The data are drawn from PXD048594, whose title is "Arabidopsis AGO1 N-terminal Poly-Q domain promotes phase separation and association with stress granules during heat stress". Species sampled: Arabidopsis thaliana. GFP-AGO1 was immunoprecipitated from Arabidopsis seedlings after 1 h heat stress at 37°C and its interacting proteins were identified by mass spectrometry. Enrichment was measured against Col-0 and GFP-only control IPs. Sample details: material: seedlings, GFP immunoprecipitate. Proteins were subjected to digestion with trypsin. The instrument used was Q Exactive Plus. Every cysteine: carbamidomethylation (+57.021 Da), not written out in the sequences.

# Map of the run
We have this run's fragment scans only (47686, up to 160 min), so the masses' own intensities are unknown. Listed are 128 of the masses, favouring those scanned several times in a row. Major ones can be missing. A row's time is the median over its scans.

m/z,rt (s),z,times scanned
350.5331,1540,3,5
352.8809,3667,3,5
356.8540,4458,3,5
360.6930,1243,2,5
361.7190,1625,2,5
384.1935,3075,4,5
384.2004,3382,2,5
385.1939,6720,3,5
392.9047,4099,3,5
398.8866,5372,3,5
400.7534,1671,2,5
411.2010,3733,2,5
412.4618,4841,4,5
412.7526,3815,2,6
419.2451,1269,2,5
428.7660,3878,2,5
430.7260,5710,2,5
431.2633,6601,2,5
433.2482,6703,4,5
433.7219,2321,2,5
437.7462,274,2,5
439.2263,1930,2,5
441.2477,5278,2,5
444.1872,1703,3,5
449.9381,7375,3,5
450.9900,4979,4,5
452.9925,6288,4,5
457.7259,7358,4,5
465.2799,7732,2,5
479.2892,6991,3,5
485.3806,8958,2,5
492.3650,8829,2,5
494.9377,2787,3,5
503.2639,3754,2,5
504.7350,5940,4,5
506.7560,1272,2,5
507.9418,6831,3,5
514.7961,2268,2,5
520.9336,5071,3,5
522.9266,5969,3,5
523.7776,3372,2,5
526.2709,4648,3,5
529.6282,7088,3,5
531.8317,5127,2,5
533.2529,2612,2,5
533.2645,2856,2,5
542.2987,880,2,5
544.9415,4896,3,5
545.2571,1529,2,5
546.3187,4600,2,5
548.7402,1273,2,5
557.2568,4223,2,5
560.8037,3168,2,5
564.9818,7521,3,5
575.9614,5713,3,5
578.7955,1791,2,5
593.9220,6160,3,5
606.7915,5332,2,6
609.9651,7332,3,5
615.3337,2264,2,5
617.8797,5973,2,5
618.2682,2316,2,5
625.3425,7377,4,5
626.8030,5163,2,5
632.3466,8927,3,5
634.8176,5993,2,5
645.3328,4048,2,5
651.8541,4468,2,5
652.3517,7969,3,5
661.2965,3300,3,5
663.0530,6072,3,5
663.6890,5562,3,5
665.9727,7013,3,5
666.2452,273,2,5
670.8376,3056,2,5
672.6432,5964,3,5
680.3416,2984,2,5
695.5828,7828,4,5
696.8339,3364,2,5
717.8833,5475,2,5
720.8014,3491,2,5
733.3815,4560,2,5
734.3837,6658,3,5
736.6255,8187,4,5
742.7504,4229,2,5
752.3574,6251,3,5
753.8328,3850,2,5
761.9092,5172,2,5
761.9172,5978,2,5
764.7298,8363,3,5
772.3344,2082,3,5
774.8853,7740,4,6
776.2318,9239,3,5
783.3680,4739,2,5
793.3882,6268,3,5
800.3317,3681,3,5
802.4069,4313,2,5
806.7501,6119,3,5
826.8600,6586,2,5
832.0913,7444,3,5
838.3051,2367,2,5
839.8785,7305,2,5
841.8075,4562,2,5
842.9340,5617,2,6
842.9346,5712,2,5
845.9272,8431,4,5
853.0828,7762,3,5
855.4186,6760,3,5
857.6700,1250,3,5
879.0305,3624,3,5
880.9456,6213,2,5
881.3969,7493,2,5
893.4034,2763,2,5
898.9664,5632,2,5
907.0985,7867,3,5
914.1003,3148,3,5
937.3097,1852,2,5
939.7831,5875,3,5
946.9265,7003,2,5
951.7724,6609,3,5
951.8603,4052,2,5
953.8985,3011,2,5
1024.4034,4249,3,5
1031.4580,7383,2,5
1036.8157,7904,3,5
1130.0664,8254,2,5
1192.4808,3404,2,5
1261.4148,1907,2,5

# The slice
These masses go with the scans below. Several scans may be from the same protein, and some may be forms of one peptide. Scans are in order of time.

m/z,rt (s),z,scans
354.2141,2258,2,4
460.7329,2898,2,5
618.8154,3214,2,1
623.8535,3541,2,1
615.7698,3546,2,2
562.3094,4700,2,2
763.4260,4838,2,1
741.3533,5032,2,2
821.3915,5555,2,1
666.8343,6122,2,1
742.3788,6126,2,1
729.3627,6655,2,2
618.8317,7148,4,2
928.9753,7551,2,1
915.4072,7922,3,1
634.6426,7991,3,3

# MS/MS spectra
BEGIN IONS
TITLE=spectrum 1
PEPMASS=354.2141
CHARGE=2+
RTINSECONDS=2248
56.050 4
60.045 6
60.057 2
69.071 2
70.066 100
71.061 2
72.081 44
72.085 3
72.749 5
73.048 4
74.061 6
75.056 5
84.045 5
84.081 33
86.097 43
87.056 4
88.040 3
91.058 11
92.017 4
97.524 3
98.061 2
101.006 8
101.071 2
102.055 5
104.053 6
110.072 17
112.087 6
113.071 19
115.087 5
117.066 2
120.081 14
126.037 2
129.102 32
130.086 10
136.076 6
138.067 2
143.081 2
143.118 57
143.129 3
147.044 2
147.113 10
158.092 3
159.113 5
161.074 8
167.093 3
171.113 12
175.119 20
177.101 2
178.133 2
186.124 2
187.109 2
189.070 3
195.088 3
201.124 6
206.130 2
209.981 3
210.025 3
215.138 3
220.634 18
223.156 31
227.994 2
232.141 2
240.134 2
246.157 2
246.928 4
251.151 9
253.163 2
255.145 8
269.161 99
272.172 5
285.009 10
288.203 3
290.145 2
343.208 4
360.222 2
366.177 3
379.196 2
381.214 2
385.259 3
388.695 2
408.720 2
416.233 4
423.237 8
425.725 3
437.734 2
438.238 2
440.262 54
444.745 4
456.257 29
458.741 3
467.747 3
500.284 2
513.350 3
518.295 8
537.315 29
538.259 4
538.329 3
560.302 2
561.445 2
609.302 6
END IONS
Labelled peaks: 175.119 [y1 +R], 272.172 [y2 +P], 343.208 [y3 +A], 440.262 [y4 +P], 220.634 [y4++], 537.315 [y5 +P], 269.161 [y5++], 171.113 [b2 +GI], 158.092 [y1-NH3], 255.145 [y2-NH3], 423.237 [y4-NH3], 143.118 [a2], 70.066 [imm P], 86.097 [imm L/I], 112.087 [imm R-NH3]
Ranked matches: {"GIPPAPR": "99%"}
From: Heat shock 70 kDa protein 1 (HSP70-1, P22953) (or a close relative)

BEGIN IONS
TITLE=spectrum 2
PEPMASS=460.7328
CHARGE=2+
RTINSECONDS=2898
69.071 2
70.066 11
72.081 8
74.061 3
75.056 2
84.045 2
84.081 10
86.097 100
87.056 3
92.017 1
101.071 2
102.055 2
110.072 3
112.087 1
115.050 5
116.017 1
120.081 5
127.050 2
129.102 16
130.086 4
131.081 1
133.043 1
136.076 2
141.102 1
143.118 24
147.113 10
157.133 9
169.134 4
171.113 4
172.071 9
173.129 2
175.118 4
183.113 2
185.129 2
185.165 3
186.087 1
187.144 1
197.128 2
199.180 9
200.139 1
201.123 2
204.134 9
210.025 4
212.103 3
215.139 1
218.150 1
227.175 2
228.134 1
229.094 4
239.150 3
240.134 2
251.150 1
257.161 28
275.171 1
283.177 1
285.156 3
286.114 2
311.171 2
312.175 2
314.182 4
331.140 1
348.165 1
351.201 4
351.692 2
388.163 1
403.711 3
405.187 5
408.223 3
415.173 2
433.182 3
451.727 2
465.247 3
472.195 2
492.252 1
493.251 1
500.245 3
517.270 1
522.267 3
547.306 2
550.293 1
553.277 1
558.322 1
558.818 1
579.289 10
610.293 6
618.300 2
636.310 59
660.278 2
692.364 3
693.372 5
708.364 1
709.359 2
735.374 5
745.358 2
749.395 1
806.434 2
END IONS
Labelled peaks: 147.113 [y1 +K], 204.134 [y2 +G], 351.201 [y3 +F], 408.223 [y4 +G], 465.247 [y5 +G], 522.267 [y6 +G], 579.289 [y7 +G], 636.310 [y8 +G], 749.395 [y9 +I], 403.711 [y10++ +G], 115.050 [b2 +GG], 172.071 [b3 +G], 285.156 [b4 +I], 129.102 [y1-H2O], 130.086 [y1-NH3], 87.056 [a2], 257.161 [a4], 451.727 [precursor-H2O++], 143.118 [internal-GI-CO], 171.113 [internal-GI], 228.134 [internal-GGI], 229.094 [internal-GGGG], 84.081 [imm K-NH3], 86.097 [imm L/I], 120.081 [imm F]
Ranked matches: {"GGGIGGGGGFGK": "99%"}
From: Transmembrane protein (KRATOS, Q9LW52)

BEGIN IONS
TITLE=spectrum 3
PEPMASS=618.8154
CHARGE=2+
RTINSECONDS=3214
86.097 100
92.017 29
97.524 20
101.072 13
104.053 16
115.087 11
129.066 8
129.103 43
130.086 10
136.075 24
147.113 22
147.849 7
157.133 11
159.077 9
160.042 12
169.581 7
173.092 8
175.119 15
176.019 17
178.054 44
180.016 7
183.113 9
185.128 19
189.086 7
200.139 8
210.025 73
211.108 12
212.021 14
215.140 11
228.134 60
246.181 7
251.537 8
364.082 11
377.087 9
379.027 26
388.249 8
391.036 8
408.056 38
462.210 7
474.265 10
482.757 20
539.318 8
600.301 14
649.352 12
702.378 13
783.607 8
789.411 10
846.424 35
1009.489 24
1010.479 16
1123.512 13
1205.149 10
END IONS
Labelled peaks: 147.113 [y1 +K], 474.265 [y4 +AQQ], 702.378 [y6 +EV], 789.411 [y7 +S], 846.424 [y8 +G], 1009.489 [y9 +Y], 228.134 [b2 +IN], 129.103 [y1-H2O], 130.086 [y1-NH3], 211.108 [b2-NH3], 200.139 [a2], 86.097 [imm L/I], 101.072 [imm Q], 136.075 [imm Y]
Ranked matches: {"INYGSEVAQQK": "99%"}
From: Formin-like protein 7 (FH7, Q9XIE0)

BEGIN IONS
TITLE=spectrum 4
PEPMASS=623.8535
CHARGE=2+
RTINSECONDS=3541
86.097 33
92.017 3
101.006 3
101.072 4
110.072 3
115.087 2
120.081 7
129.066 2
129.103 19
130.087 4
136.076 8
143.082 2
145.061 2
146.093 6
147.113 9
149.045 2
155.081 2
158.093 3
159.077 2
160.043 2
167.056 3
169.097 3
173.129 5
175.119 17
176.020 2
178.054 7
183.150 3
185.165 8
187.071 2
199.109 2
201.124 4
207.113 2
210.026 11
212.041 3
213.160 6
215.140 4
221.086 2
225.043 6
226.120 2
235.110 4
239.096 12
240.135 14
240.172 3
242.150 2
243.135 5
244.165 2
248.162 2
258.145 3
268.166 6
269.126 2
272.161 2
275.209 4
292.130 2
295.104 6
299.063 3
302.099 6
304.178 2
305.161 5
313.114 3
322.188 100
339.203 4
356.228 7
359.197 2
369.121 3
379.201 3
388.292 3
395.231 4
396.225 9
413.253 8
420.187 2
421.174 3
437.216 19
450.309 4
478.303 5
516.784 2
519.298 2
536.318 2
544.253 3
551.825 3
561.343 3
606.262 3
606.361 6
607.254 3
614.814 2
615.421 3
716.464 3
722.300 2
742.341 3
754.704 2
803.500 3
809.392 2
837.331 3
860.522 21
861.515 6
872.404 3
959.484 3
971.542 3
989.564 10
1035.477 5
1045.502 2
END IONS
Labelled peaks: 147.113 [y1 +K], 275.209 [y2 +K], 388.292 [y3 +L], 615.421 [y6 +GAV], 716.464 [y7 +T], 803.500 [y8 +S], 860.522 [y9 +G], 989.564 [y10 +E], 551.825 [y11++ +L], 145.061 [b2 +GS], 258.145 [b3 +L], 129.103 [y1-H2O], 130.087 [y1-NH3], 240.135 [b3-H2O], 742.341 [b9-H2O], 86.097 [imm L/I]
Ranked matches: {"GSLEGSTGAVLKK": "99%"}
From: Uncharacterized protein AT4g32610 (F4D11.190, O65538)

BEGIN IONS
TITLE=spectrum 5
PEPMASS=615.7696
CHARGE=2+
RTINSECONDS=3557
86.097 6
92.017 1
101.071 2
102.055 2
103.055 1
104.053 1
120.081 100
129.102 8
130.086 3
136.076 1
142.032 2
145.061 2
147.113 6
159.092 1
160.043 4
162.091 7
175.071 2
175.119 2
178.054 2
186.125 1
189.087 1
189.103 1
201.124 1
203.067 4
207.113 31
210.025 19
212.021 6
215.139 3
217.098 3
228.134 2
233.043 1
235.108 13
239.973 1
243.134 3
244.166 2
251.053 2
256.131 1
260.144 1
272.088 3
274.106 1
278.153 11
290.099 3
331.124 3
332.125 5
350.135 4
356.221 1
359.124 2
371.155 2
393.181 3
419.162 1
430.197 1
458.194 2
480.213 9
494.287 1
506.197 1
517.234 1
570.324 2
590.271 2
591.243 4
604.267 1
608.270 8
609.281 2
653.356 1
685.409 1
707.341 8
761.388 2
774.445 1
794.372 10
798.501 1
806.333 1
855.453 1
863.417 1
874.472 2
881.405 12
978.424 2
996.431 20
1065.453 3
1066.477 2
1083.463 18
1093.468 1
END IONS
Labelled peaks: 147.113 [y1 +K], 278.153 [y2 +M], 393.181 [y3 +D], 480.213 [y4 +S], 608.270 [y5 +Q], 707.341 [y6 +V], 794.372 [y7 +S], 881.405 [y8 +S], 996.431 [y9 +D], 1083.463 [y10 +S], 235.108 [b2 +FS], 350.135 [b3 +D], 129.102 [y1-H2O], 130.086 [y1-NH3], 260.144 [y2-H2O], 591.243 [y5-NH3], 978.424 [y9-H2O], 1065.453 [y10-H2O], 217.098 [b2-H2O], 332.125 [b3-H2O], 207.113 [a2], 175.071 [internal-SS], 203.067 [internal-SD], 228.134 [internal-VQ], 272.088 [internal-SDS-H2O], 290.099 [internal-SDS], 331.124 [internal-QSD], 430.197 [internal-VQSD], 101.071 [imm Q], 104.053 [imm M], 120.081 [imm F]
Ranked matches: {"FSDSSVQSDMK": "99%"}
From: Heat shock 70 kDa protein 1 (HSP70-1, P22953)

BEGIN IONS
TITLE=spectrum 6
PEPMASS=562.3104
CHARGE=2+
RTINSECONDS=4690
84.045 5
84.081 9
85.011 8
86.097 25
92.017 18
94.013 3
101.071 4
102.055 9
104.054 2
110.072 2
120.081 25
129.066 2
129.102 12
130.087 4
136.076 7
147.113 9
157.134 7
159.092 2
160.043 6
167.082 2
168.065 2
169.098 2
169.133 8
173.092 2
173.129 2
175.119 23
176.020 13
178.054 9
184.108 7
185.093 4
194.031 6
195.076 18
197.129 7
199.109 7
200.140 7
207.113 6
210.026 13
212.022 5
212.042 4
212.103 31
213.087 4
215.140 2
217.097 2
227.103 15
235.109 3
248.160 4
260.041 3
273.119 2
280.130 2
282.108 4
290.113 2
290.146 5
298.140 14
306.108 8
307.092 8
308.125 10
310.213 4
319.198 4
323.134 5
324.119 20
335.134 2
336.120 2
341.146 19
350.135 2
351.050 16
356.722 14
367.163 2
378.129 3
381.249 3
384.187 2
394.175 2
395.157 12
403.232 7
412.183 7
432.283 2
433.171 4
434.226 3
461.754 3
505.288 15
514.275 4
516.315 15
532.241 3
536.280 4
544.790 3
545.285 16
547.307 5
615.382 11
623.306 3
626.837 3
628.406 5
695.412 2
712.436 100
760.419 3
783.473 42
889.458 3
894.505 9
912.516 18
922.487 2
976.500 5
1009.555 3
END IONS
Labelled peaks: 175.119 [y1 +R], 290.146 [y2 +D], 403.232 [y3 +L], 516.315 [y4 +L], 615.382 [y5 +V], 712.436 [y6 +P], 356.722 [y6++], 783.473 [y7 +A], 912.516 [y8 +E], 505.288 [y9++ +P], 212.103 [b2 +NP], 341.146 [b3 +E], 412.183 [b4 +A], 273.119 [y2-NH3], 695.412 [y6-NH3], 894.505 [y8-H2O], 195.076 [b2-NH3], 323.134 [b3-H2O], 324.119 [b3-NH3], 394.175 [b4-H2O], 395.157 [b4-NH3], 184.108 [a2], 384.187 [a4], 169.098 [internal-AP], 169.133 [internal-PV-CO], 197.129 [internal-PV], 199.109 [internal-PE-CO], 227.103 [internal-PE], 280.130 [internal-PEA-H2O], 298.140 [internal-PEA], 310.213 [internal-PVL], 381.249 [internal-APVL], 84.045 [imm E-H2O], 86.097 [imm L/I], 102.055 [imm E]
Ranked matches: {"NPEAPVLLDR": "99%"}
From: Indole glucosinolate O-methyltransferase 1 (IGMT1, Q9LPU5) (or a close relative)

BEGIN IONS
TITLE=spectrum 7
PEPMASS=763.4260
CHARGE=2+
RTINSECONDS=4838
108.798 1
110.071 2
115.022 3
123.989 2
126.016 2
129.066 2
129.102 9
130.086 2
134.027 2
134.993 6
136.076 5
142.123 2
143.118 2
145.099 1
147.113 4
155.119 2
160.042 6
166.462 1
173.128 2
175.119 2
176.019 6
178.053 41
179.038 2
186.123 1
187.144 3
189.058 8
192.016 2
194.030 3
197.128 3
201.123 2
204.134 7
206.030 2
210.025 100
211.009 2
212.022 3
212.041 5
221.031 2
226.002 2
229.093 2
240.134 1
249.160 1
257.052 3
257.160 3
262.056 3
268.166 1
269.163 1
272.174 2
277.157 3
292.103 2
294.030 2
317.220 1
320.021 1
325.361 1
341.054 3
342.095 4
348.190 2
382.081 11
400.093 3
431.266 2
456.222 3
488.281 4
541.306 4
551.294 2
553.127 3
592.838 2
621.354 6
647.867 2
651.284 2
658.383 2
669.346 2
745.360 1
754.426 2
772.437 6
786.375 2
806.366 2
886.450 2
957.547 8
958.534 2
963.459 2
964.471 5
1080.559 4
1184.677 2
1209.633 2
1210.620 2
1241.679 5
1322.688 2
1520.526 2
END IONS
Labelled peaks: 147.113 [y1 +K], 204.134 [y2 +G], 317.220 [y3 +I], 431.266 [y5 +GG], 488.281 [y6 +G], 658.383 [y8 +GI], 772.437 [y10 +GG], 957.547 [y12 +GK], 1184.677 [y15 +GGI], 592.838 [y15++], 1241.679 [y16 +G], 621.354 [y16++], 456.222 [b7], 754.426 [b10 +IGK], 1209.633 [b17], 129.102 [y1-H2O], 130.086 [y1-NH3], 186.123 [y2-H2O], 551.294 [b8-H2O]
Ranked matches: {"GGGIGGGIGKGGGIGGGIGK": "99%"}
From: Transmembrane protein (KRATOS, Q9LW52)

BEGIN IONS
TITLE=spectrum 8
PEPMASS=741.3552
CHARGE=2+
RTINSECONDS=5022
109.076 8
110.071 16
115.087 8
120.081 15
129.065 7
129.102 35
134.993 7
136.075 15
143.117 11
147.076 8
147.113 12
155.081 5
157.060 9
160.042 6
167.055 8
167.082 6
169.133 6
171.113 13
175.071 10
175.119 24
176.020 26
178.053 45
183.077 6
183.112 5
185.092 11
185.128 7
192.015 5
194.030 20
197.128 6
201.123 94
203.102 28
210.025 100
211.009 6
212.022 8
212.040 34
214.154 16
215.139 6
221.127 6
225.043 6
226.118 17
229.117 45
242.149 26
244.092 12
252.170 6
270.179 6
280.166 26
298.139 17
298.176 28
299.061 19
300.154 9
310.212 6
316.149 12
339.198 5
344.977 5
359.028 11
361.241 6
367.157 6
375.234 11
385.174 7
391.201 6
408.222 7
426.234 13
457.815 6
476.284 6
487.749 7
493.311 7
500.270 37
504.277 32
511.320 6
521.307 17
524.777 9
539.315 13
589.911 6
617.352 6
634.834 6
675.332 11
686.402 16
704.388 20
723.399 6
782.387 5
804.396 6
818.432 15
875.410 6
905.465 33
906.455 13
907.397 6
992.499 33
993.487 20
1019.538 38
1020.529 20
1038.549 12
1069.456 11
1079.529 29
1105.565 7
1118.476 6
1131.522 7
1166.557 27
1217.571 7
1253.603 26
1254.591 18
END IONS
Labelled peaks: 175.119 [y1 +R], 375.234 [y3 +SL], 504.277 [y4 +E], 617.352 [y5 +I], 704.388 [y6 +S], 818.432 [y7 +N], 905.465 [y8 +S], 992.499 [y9 +S], 1079.529 [y10 +S], 1166.557 [y11 +S], 1253.603 [y12 +S], 229.117 [b2 +DL], 316.149 [b3 +S], 487.749 [y9-H2O++], 675.332 [y13-NH3++], 298.139 [b3-H2O], 385.174 [b4-H2O], 201.123 [a2]
Ranked matches: {"DLSSSSSNSIESLR": "99%"}
From: U-box domain-containing protein 62 (PUB62, Q6DBN5)

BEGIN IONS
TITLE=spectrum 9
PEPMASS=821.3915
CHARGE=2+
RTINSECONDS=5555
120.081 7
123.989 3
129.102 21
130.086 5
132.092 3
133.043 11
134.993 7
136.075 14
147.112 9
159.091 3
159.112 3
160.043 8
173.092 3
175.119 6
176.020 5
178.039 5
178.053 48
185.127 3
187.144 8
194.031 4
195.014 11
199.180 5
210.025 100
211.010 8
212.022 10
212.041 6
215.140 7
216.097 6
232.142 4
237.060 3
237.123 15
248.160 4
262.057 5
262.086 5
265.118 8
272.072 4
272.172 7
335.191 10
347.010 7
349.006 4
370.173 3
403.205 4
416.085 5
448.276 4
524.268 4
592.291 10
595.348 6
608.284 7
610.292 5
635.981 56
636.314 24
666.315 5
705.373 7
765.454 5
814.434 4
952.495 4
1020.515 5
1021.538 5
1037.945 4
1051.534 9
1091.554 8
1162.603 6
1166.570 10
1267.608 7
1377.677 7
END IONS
Labelled peaks: 147.112 [y1 +K], 248.160 [y2 +T], 335.191 [y3 +S], 448.276 [y4 +I], 595.348 [y5 +F], 765.454 [y7 +GL], 1051.534 [y10 +GND], 1166.570 [y11 +D], 1267.608 [y12 +T], 215.140 [b2 +LT], 129.102 [y1-H2O], 130.086 [y1-NH3], 187.144 [a2], 120.081 [imm F], 133.043 [imm C(cam)]
Ranked matches: {"LTCTDGNDGLFISTK": "90%"}
From: L-gulonolactone oxidase 5 (GULLO5, O81030)
Another precursor seems to contribute: TYNTAADSLLGETSAK [z=2] - 265.118 [b2], 592.291 [y6], 705.373 [y7], 1020.515 [y10], 1091.554 [y11], 1377.677 [y14]

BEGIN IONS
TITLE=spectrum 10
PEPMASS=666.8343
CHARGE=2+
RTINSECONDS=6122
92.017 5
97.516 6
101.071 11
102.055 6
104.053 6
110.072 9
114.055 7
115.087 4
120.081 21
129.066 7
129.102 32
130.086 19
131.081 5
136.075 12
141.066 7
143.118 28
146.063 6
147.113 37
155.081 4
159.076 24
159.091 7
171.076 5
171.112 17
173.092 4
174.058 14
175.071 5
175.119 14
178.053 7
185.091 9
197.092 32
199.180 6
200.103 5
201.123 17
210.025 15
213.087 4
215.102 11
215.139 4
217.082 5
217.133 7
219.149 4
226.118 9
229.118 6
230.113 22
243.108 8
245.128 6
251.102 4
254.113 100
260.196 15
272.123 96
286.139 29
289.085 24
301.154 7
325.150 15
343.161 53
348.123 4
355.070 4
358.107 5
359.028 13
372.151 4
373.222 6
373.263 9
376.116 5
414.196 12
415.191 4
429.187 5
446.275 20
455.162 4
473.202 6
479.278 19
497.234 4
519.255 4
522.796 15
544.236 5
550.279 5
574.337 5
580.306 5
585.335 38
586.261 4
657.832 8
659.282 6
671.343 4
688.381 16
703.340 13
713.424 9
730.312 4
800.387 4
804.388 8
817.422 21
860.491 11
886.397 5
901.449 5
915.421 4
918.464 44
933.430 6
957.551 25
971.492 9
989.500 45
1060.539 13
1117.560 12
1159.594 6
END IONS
Labelled peaks: 175.119 [y1 +R], 585.335 [y5], 713.424 [y6 +K], 860.491 [y7 +F], 957.551 [y8 +P], 479.278 [y8++], 522.796 [y9++ +S], 580.306 [y10++ +D], 174.058 [b1 +[Acetyl]-M], 289.085 [b2 +D], 376.116 [b3 +S], 358.107 [b3-H2O], 455.162 [b4-H2O], 414.196 [b7-H2O++], 146.063 [a1], 348.123 [a3], 657.832 [precursor-H2O++], 104.053 [imm M], 120.081 [imm F]
Ranked matches: {"[Acetyl]-MDSPFKPDVVR": "99%"}
From: Peroxisomal 2,4-dienoyl-CoA reductase [(3E)-enoyl-CoA-producing] (At3g12800, Q9LTV6)

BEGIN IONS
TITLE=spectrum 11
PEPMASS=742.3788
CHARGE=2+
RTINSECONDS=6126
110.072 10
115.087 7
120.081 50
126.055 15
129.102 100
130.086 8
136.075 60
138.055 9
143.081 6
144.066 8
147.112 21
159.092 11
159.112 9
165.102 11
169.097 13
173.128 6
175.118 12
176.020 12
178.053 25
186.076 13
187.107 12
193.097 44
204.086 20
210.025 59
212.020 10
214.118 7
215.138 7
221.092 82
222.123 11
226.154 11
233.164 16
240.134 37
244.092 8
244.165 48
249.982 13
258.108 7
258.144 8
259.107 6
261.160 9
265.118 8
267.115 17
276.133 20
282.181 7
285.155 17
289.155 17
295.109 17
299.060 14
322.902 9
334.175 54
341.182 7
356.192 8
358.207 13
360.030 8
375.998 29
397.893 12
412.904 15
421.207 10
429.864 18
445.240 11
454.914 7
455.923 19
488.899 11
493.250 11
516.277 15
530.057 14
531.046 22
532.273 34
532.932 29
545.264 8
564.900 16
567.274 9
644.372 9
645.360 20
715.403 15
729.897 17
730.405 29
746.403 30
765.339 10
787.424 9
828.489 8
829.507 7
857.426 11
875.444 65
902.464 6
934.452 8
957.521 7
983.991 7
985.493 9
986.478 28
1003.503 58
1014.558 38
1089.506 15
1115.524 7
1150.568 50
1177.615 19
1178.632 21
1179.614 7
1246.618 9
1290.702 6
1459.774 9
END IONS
Labelled peaks: 147.112 [y1 +K], 244.165 [y2 +P], 358.207 [y3 +N], 445.240 [y4 +S], 532.273 [y5 +S], 645.360 [y6 +L], 746.403 [y7 +T], 875.444 [y8 +E], 1003.503 [y9 +Q], 1150.568 [y10 +F], 221.092 [b2 +GY], 334.175 [b3 +L], 129.102 [y1-H2O], 130.086 [y1-NH3], 226.154 [y2-H2O], 341.182 [y3-NH3], 985.493 [y9-H2O], 986.478 [y9-NH3], 493.250 [y9-H2O++], 567.274 [y10-NH3++], 1246.618 [y11-NH3], 193.097 [a2], 120.081 [imm F], 136.075 [imm Y]
Ranked matches: {"GYLFQETLSSNPK": "99%"}
From: Indole glucosinolate O-methyltransferase 1 (IGMT1, Q9LPU5)
Another precursor seems to contribute: EKYETNPALYGELAKGQSPK [z=3] - 258.144 [b2], 421.207 [b3], 516.277 [y5], 644.372 [y6], 715.403 [y7], 765.339 [b6], 828.489 [y8], 1014.558 [y10], 1177.615 [y11], 1290.702 [y12]

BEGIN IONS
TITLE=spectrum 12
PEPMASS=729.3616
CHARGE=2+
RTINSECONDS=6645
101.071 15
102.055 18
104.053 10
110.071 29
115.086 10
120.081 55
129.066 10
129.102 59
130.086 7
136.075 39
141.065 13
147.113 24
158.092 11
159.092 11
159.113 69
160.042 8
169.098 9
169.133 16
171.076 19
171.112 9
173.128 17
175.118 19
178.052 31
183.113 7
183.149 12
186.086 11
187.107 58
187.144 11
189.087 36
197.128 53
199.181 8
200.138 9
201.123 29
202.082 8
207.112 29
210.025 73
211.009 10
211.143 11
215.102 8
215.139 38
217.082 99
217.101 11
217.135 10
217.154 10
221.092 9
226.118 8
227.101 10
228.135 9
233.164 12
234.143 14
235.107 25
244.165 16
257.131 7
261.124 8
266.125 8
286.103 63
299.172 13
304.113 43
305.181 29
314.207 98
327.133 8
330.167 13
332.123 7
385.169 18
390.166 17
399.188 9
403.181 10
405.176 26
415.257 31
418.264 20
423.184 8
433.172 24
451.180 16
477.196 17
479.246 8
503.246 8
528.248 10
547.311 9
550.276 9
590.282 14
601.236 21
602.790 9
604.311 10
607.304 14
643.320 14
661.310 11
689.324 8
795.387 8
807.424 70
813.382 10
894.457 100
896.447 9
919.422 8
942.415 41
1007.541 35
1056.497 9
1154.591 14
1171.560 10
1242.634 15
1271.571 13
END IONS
Labelled peaks: 147.113 [y1 +K], 234.143 [y2 +S], 305.181 [y3 +A], 418.264 [y4 +I], 547.311 [y5 +E], 807.424 [y7 +PY], 894.457 [y8 +S], 1007.541 [y9 +L], 217.082 [b2 +TD], 304.113 [b3 +S], 451.180 [b4 +F], 129.102 [y1-H2O], 130.086 [y1-NH3], 286.103 [b3-H2O], 433.172 [b4-H2O], 189.087 [a2], 423.184 [a4], 390.166 [internal-PYE], 477.196 [internal-SPYE], 503.246 [internal-PYEI], 102.055 [imm E], 120.081 [imm F], 136.075 [imm Y]
Ranked matches: {"TDSFLSPYEIASK": "99%"}
From: Indole glucosinolate O-methyltransferase 1 (IGMT1, Q9LPU5)

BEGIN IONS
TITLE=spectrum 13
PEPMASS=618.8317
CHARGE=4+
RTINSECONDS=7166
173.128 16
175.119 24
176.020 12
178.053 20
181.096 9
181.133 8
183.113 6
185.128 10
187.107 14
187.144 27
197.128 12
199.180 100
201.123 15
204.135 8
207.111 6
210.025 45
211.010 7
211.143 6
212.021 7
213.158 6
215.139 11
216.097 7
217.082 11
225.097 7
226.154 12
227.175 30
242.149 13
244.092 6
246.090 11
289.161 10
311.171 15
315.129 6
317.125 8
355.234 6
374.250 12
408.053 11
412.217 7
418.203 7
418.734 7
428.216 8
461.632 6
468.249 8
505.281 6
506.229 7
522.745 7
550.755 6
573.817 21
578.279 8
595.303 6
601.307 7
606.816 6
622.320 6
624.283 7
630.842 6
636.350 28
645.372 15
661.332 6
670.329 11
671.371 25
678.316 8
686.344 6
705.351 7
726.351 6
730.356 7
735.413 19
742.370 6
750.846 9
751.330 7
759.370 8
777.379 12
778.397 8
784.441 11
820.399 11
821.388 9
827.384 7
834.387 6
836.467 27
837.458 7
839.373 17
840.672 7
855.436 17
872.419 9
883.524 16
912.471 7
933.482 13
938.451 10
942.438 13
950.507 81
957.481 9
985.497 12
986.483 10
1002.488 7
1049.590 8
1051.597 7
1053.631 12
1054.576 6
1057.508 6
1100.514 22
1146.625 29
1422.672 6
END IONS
Labelled peaks: 175.119 [y1 +R], 374.250 [y3 +AK], 636.350 [y5 +FD], 735.413 [y6 +V], 836.467 [y7 +T], 418.734 [y7++], 950.507 [y8 +N], 1049.590 [y9 +V], 1146.625 [y10 +P], 573.817 [y10++], 630.842 [y11++ +N], 227.175 [b2 +LI], 606.816 [b12++], 933.482 [y8-NH3], 622.320 [y11-NH3++], 199.180 [a2], 244.092 [internal-GDA], 311.171 [internal-NPV], 315.129 [internal-GDAA], 317.125 [internal-AMN], 412.217 [internal-PVNT]
Ranked matches: {"LIGDAAKNQVAMNPVNTVFDAKR": "90%"}
From: Heat shock 70 kDa protein 1 (HSP70-1, P22953) (or a close relative)

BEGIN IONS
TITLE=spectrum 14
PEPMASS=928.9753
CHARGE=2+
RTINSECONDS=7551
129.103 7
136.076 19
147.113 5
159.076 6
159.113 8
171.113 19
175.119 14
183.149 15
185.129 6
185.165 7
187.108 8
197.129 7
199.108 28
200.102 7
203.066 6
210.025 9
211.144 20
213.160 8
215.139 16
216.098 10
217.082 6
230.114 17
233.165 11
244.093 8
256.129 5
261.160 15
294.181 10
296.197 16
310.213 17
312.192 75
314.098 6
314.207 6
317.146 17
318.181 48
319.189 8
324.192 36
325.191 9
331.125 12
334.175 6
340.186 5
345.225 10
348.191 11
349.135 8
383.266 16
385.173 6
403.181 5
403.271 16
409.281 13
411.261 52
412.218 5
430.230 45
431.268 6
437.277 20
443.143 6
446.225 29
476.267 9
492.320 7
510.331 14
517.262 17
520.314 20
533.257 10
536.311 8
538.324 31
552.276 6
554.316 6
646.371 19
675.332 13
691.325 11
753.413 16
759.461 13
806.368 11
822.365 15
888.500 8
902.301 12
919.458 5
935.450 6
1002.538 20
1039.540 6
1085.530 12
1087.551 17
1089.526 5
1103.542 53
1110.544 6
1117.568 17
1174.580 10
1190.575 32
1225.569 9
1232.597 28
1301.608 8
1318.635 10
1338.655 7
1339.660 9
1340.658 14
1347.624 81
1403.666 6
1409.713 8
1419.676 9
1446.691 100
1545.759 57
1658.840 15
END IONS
Labelled peaks: 175.119 [y1 +R], 345.225 [y3 +AV], 476.267 [y4 +M], 646.371 [y6 +GL], 759.461 [y7 +L], 888.500 [y8 +E], 1002.538 [y9 +N], 1117.568 [y10 +D], 1232.597 [y11 +D], 1347.624 [y12 +D], 1446.691 [y13 +V], 1545.759 [y14 +V], 1658.840 [y15 +I], 199.108 [b2 +TP], 312.192 [b3 +I], 411.261 [b4 +V], 510.331 [b5 +V], 294.181 [b3-H2O], 492.320 [b5-H2O], 171.113 [a2], 383.266 [a4], 310.213 [internal-PIV], 409.281 [internal-PIVV]
Ranked matches: {"TPIVVDDDNELGLMAVR": "99%"}
From: Indole glucosinolate O-methyltransferase 1 (IGMT1, Q9LPU5) (or a close relative)

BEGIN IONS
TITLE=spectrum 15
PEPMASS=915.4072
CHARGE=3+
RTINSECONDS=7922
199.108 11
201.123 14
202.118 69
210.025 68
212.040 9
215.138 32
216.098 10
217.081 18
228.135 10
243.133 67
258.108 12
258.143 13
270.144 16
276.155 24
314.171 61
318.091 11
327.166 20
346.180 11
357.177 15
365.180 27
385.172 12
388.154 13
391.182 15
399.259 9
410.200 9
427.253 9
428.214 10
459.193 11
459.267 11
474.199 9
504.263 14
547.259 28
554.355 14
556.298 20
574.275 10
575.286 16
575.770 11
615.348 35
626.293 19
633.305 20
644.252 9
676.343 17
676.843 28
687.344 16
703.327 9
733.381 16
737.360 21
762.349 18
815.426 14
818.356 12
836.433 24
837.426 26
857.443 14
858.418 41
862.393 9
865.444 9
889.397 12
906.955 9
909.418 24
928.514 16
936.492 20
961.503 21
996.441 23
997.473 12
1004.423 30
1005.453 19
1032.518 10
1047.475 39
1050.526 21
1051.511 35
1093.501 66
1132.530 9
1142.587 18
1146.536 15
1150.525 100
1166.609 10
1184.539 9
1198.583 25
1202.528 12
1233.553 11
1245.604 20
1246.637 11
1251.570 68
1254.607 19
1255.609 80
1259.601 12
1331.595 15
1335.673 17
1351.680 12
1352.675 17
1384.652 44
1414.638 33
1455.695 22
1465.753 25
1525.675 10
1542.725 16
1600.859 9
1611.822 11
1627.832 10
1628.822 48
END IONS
Labelled peaks: 276.155 [y2 +EK], 391.182 [y3 +D], 504.263 [y4 +L], 633.305 [y5 +E], 762.349 [y6 +E], 909.418 [y7 +F], 996.441 [y8 +S], 1093.501 [y9 +P], 547.259 [y9++], 1150.525 [y10 +G], 575.770 [y10++], 1251.570 [y11 +T], 626.293 [y11++], 1414.638 [y12 +Y], 243.133 [b2 +LE], 314.171 [b3 +A], 427.253 [b4 +L], 556.298 [b5 +E], 687.344 [b6 +M], 889.397 [b8 +SD], 1004.423 [b9 +D], 1202.528 [b11 +PT], 258.143 [y2-H2O], 1132.530 [y10-H2O], 1233.553 [y11-H2O], 1525.675 [y13-NH3], 862.393 [y15-NH3++], 215.138 [a2], 399.259 [a4], 318.091 [internal-SDD], 327.166 [internal-PTQ], 703.327 [internal-PSFEEL]
Ranked matches: {"LEALEMSDDPTQYTGPSFEELDEK": "99%"}
From: Uncharacterized protein AT4g32610 (F4D11.190, O65538)
Another precursor seems to contribute: SSLSAEGFDVVYDINGR [z=2] - 459.267 [y4], 737.360 [y6], 1050.526 [y9], 1254.607 [y11]

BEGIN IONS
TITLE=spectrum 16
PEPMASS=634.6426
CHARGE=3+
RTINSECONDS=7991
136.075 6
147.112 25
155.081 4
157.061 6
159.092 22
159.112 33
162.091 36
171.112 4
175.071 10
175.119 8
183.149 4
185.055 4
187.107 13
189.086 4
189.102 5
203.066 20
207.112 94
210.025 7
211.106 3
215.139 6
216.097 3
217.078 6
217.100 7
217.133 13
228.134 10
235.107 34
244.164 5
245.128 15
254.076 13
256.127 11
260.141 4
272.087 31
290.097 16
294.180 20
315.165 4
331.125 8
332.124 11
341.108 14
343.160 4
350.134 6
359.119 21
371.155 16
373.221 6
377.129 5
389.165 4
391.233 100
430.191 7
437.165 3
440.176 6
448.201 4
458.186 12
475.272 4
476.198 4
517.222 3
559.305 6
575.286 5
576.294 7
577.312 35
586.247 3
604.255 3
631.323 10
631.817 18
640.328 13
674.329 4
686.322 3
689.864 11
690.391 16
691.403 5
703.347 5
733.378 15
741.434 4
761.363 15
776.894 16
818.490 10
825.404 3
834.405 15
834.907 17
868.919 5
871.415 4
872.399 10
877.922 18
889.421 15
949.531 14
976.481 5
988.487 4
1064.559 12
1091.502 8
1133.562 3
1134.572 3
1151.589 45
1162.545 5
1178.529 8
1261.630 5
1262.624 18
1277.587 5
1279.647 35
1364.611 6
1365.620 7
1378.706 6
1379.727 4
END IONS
Relative to scan 5, this peptide measures about 671.38 Da heavier. Recurring here: that scan's b2, b3 and y1. Shifted by that mass: that scan's y2 to 949.531 (y7 here), y3 to 1064.559 (y8 here), y4 to 1151.589 (y9 here), y5 to 1279.647 (y10 here), y6 to 1378.706 (y11 here).
Labelled peaks: 147.112 [y1 +K], 294.180 [y2 +F], 391.233 [y3 +P], 577.312 [y4 +W], 690.391 [y5 +L], 818.490 [y6 +K], 949.531 [y7 +M], 475.272 [y7++], 1064.559 [y8 +D], 1151.589 [y9 +S], 576.294 [y9++], 1279.647 [y10 +Q], 640.328 [y10++], 1378.706 [y11 +V], 689.864 [y11++], 733.378 [y12++ +S], 776.894 [y13++ +S], 834.405 [y14++ +D], 877.922 [y15++ +S], 235.107 [b2 +FS], 350.134 [b3 +D], 437.165 [b4 +S], 373.221 [y3-H2O], 559.305 [y4-H2O], 1134.572 [y9-NH3], 1261.630 [y10-H2O], 1262.624 [y10-NH3], 631.323 [y10-H2O++], 631.817 [y10-NH3++], 825.404 [y14-H2O++], 868.919 [y15-H2O++], 217.100 [b2-H2O], 332.124 [b3-H2O], 207.112 [a2], 157.061 [internal-SS-H2O], 159.112 [internal-SV-CO], 175.071 [internal-SS], 185.055 [internal-SD-H2O], 187.107 [internal-SV], 203.066 [internal-SD], 216.097 [internal-QS], 217.133 [internal-PF-CO], 228.134 [internal-VQ], 245.128 [internal-PF], 260.141 [internal-MK], 272.087 [internal-SDS-H2O], 290.097 [internal-SDS], 315.165 [internal-SVQ], 331.125 [internal-QSD], 377.129 [internal-SDSS], 389.165 [internal-DSSV], 430.191 [internal-VQSD], 159.092 [imm W], 834.907 [y14++ 13C]
Ranked matches: {"FSDSSVQSDMKLWPFK": "99%"}
From: Heat shock 70 kDa protein 1 (HSP70-1, P22953)

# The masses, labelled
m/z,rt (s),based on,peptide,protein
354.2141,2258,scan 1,GIPPAPR,HSP70-1 (or a close relative)
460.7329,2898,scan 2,GGGIGGGGGFGK,KRATOS
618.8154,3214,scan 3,INYGSEVAQQK,FH7
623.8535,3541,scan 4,GSLEGSTGAVLKK,F4D11.190
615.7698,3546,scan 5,FSDSSVQSDMK,HSP70-1
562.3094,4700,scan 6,NPEAPVLLDR,IGMT1 (or a close relative)
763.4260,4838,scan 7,GGGIGGGIGKGGGIGGGIGK,KRATOS
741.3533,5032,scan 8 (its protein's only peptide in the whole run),DLSSSSSNSIESLR,PUB62 (rests on one peptide)
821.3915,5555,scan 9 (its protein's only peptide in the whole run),LTCTDGNDGLFISTK,GULLO5 (rests on one peptide)
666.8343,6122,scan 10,[Acetyl]-MDSPFKPDVVR,At3g12800
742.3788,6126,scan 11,GYLFQETLSSNPK,IGMT1
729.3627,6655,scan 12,TDSFLSPYEIASK,IGMT1
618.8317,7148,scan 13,LIGDAAKNQVAMNPVNTVFDAKR,HSP70-1 (or a close relative)
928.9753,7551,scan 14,TPIVVDDDNELGLMAVR,IGMT1 (or a close relative)
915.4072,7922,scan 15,LEALEMSDDPTQYTGPSFEELDEK,F4D11.190
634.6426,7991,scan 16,FSDSSVQSDMKLWPFK,HSP70-1

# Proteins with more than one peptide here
- Scans 1, 5, 13 and 16: 4 peptides of Heat shock 70 kDa protein 1 (HSP70-1, P22953). These scans cover residues 53-75, 81-96 and 469-475 of its 651 residues. 2 of the peptides could also come from a close relative.
- Scans 2 and 7: 2 peptides of Transmembrane protein (KRATOS, Q9LW52). These scans cover residues 167-186 and 317-328 of its 452 residues.
- Scans 4 and 15: 2 peptides of Uncharacterized protein AT4g32610 (F4D11.190, O65538). These scans cover residues 401-413 and 479-502 of its 557 residues.
- Scans 6, 11, 12 and 14: 4 peptides of Indole glucosinolate O-methyltransferase 1 (IGMT1, Q9LPU5). These scans cover residues 2-31, 61-73 and 80-89 of its 373 residues. 2 of the peptides could also come from a close relative.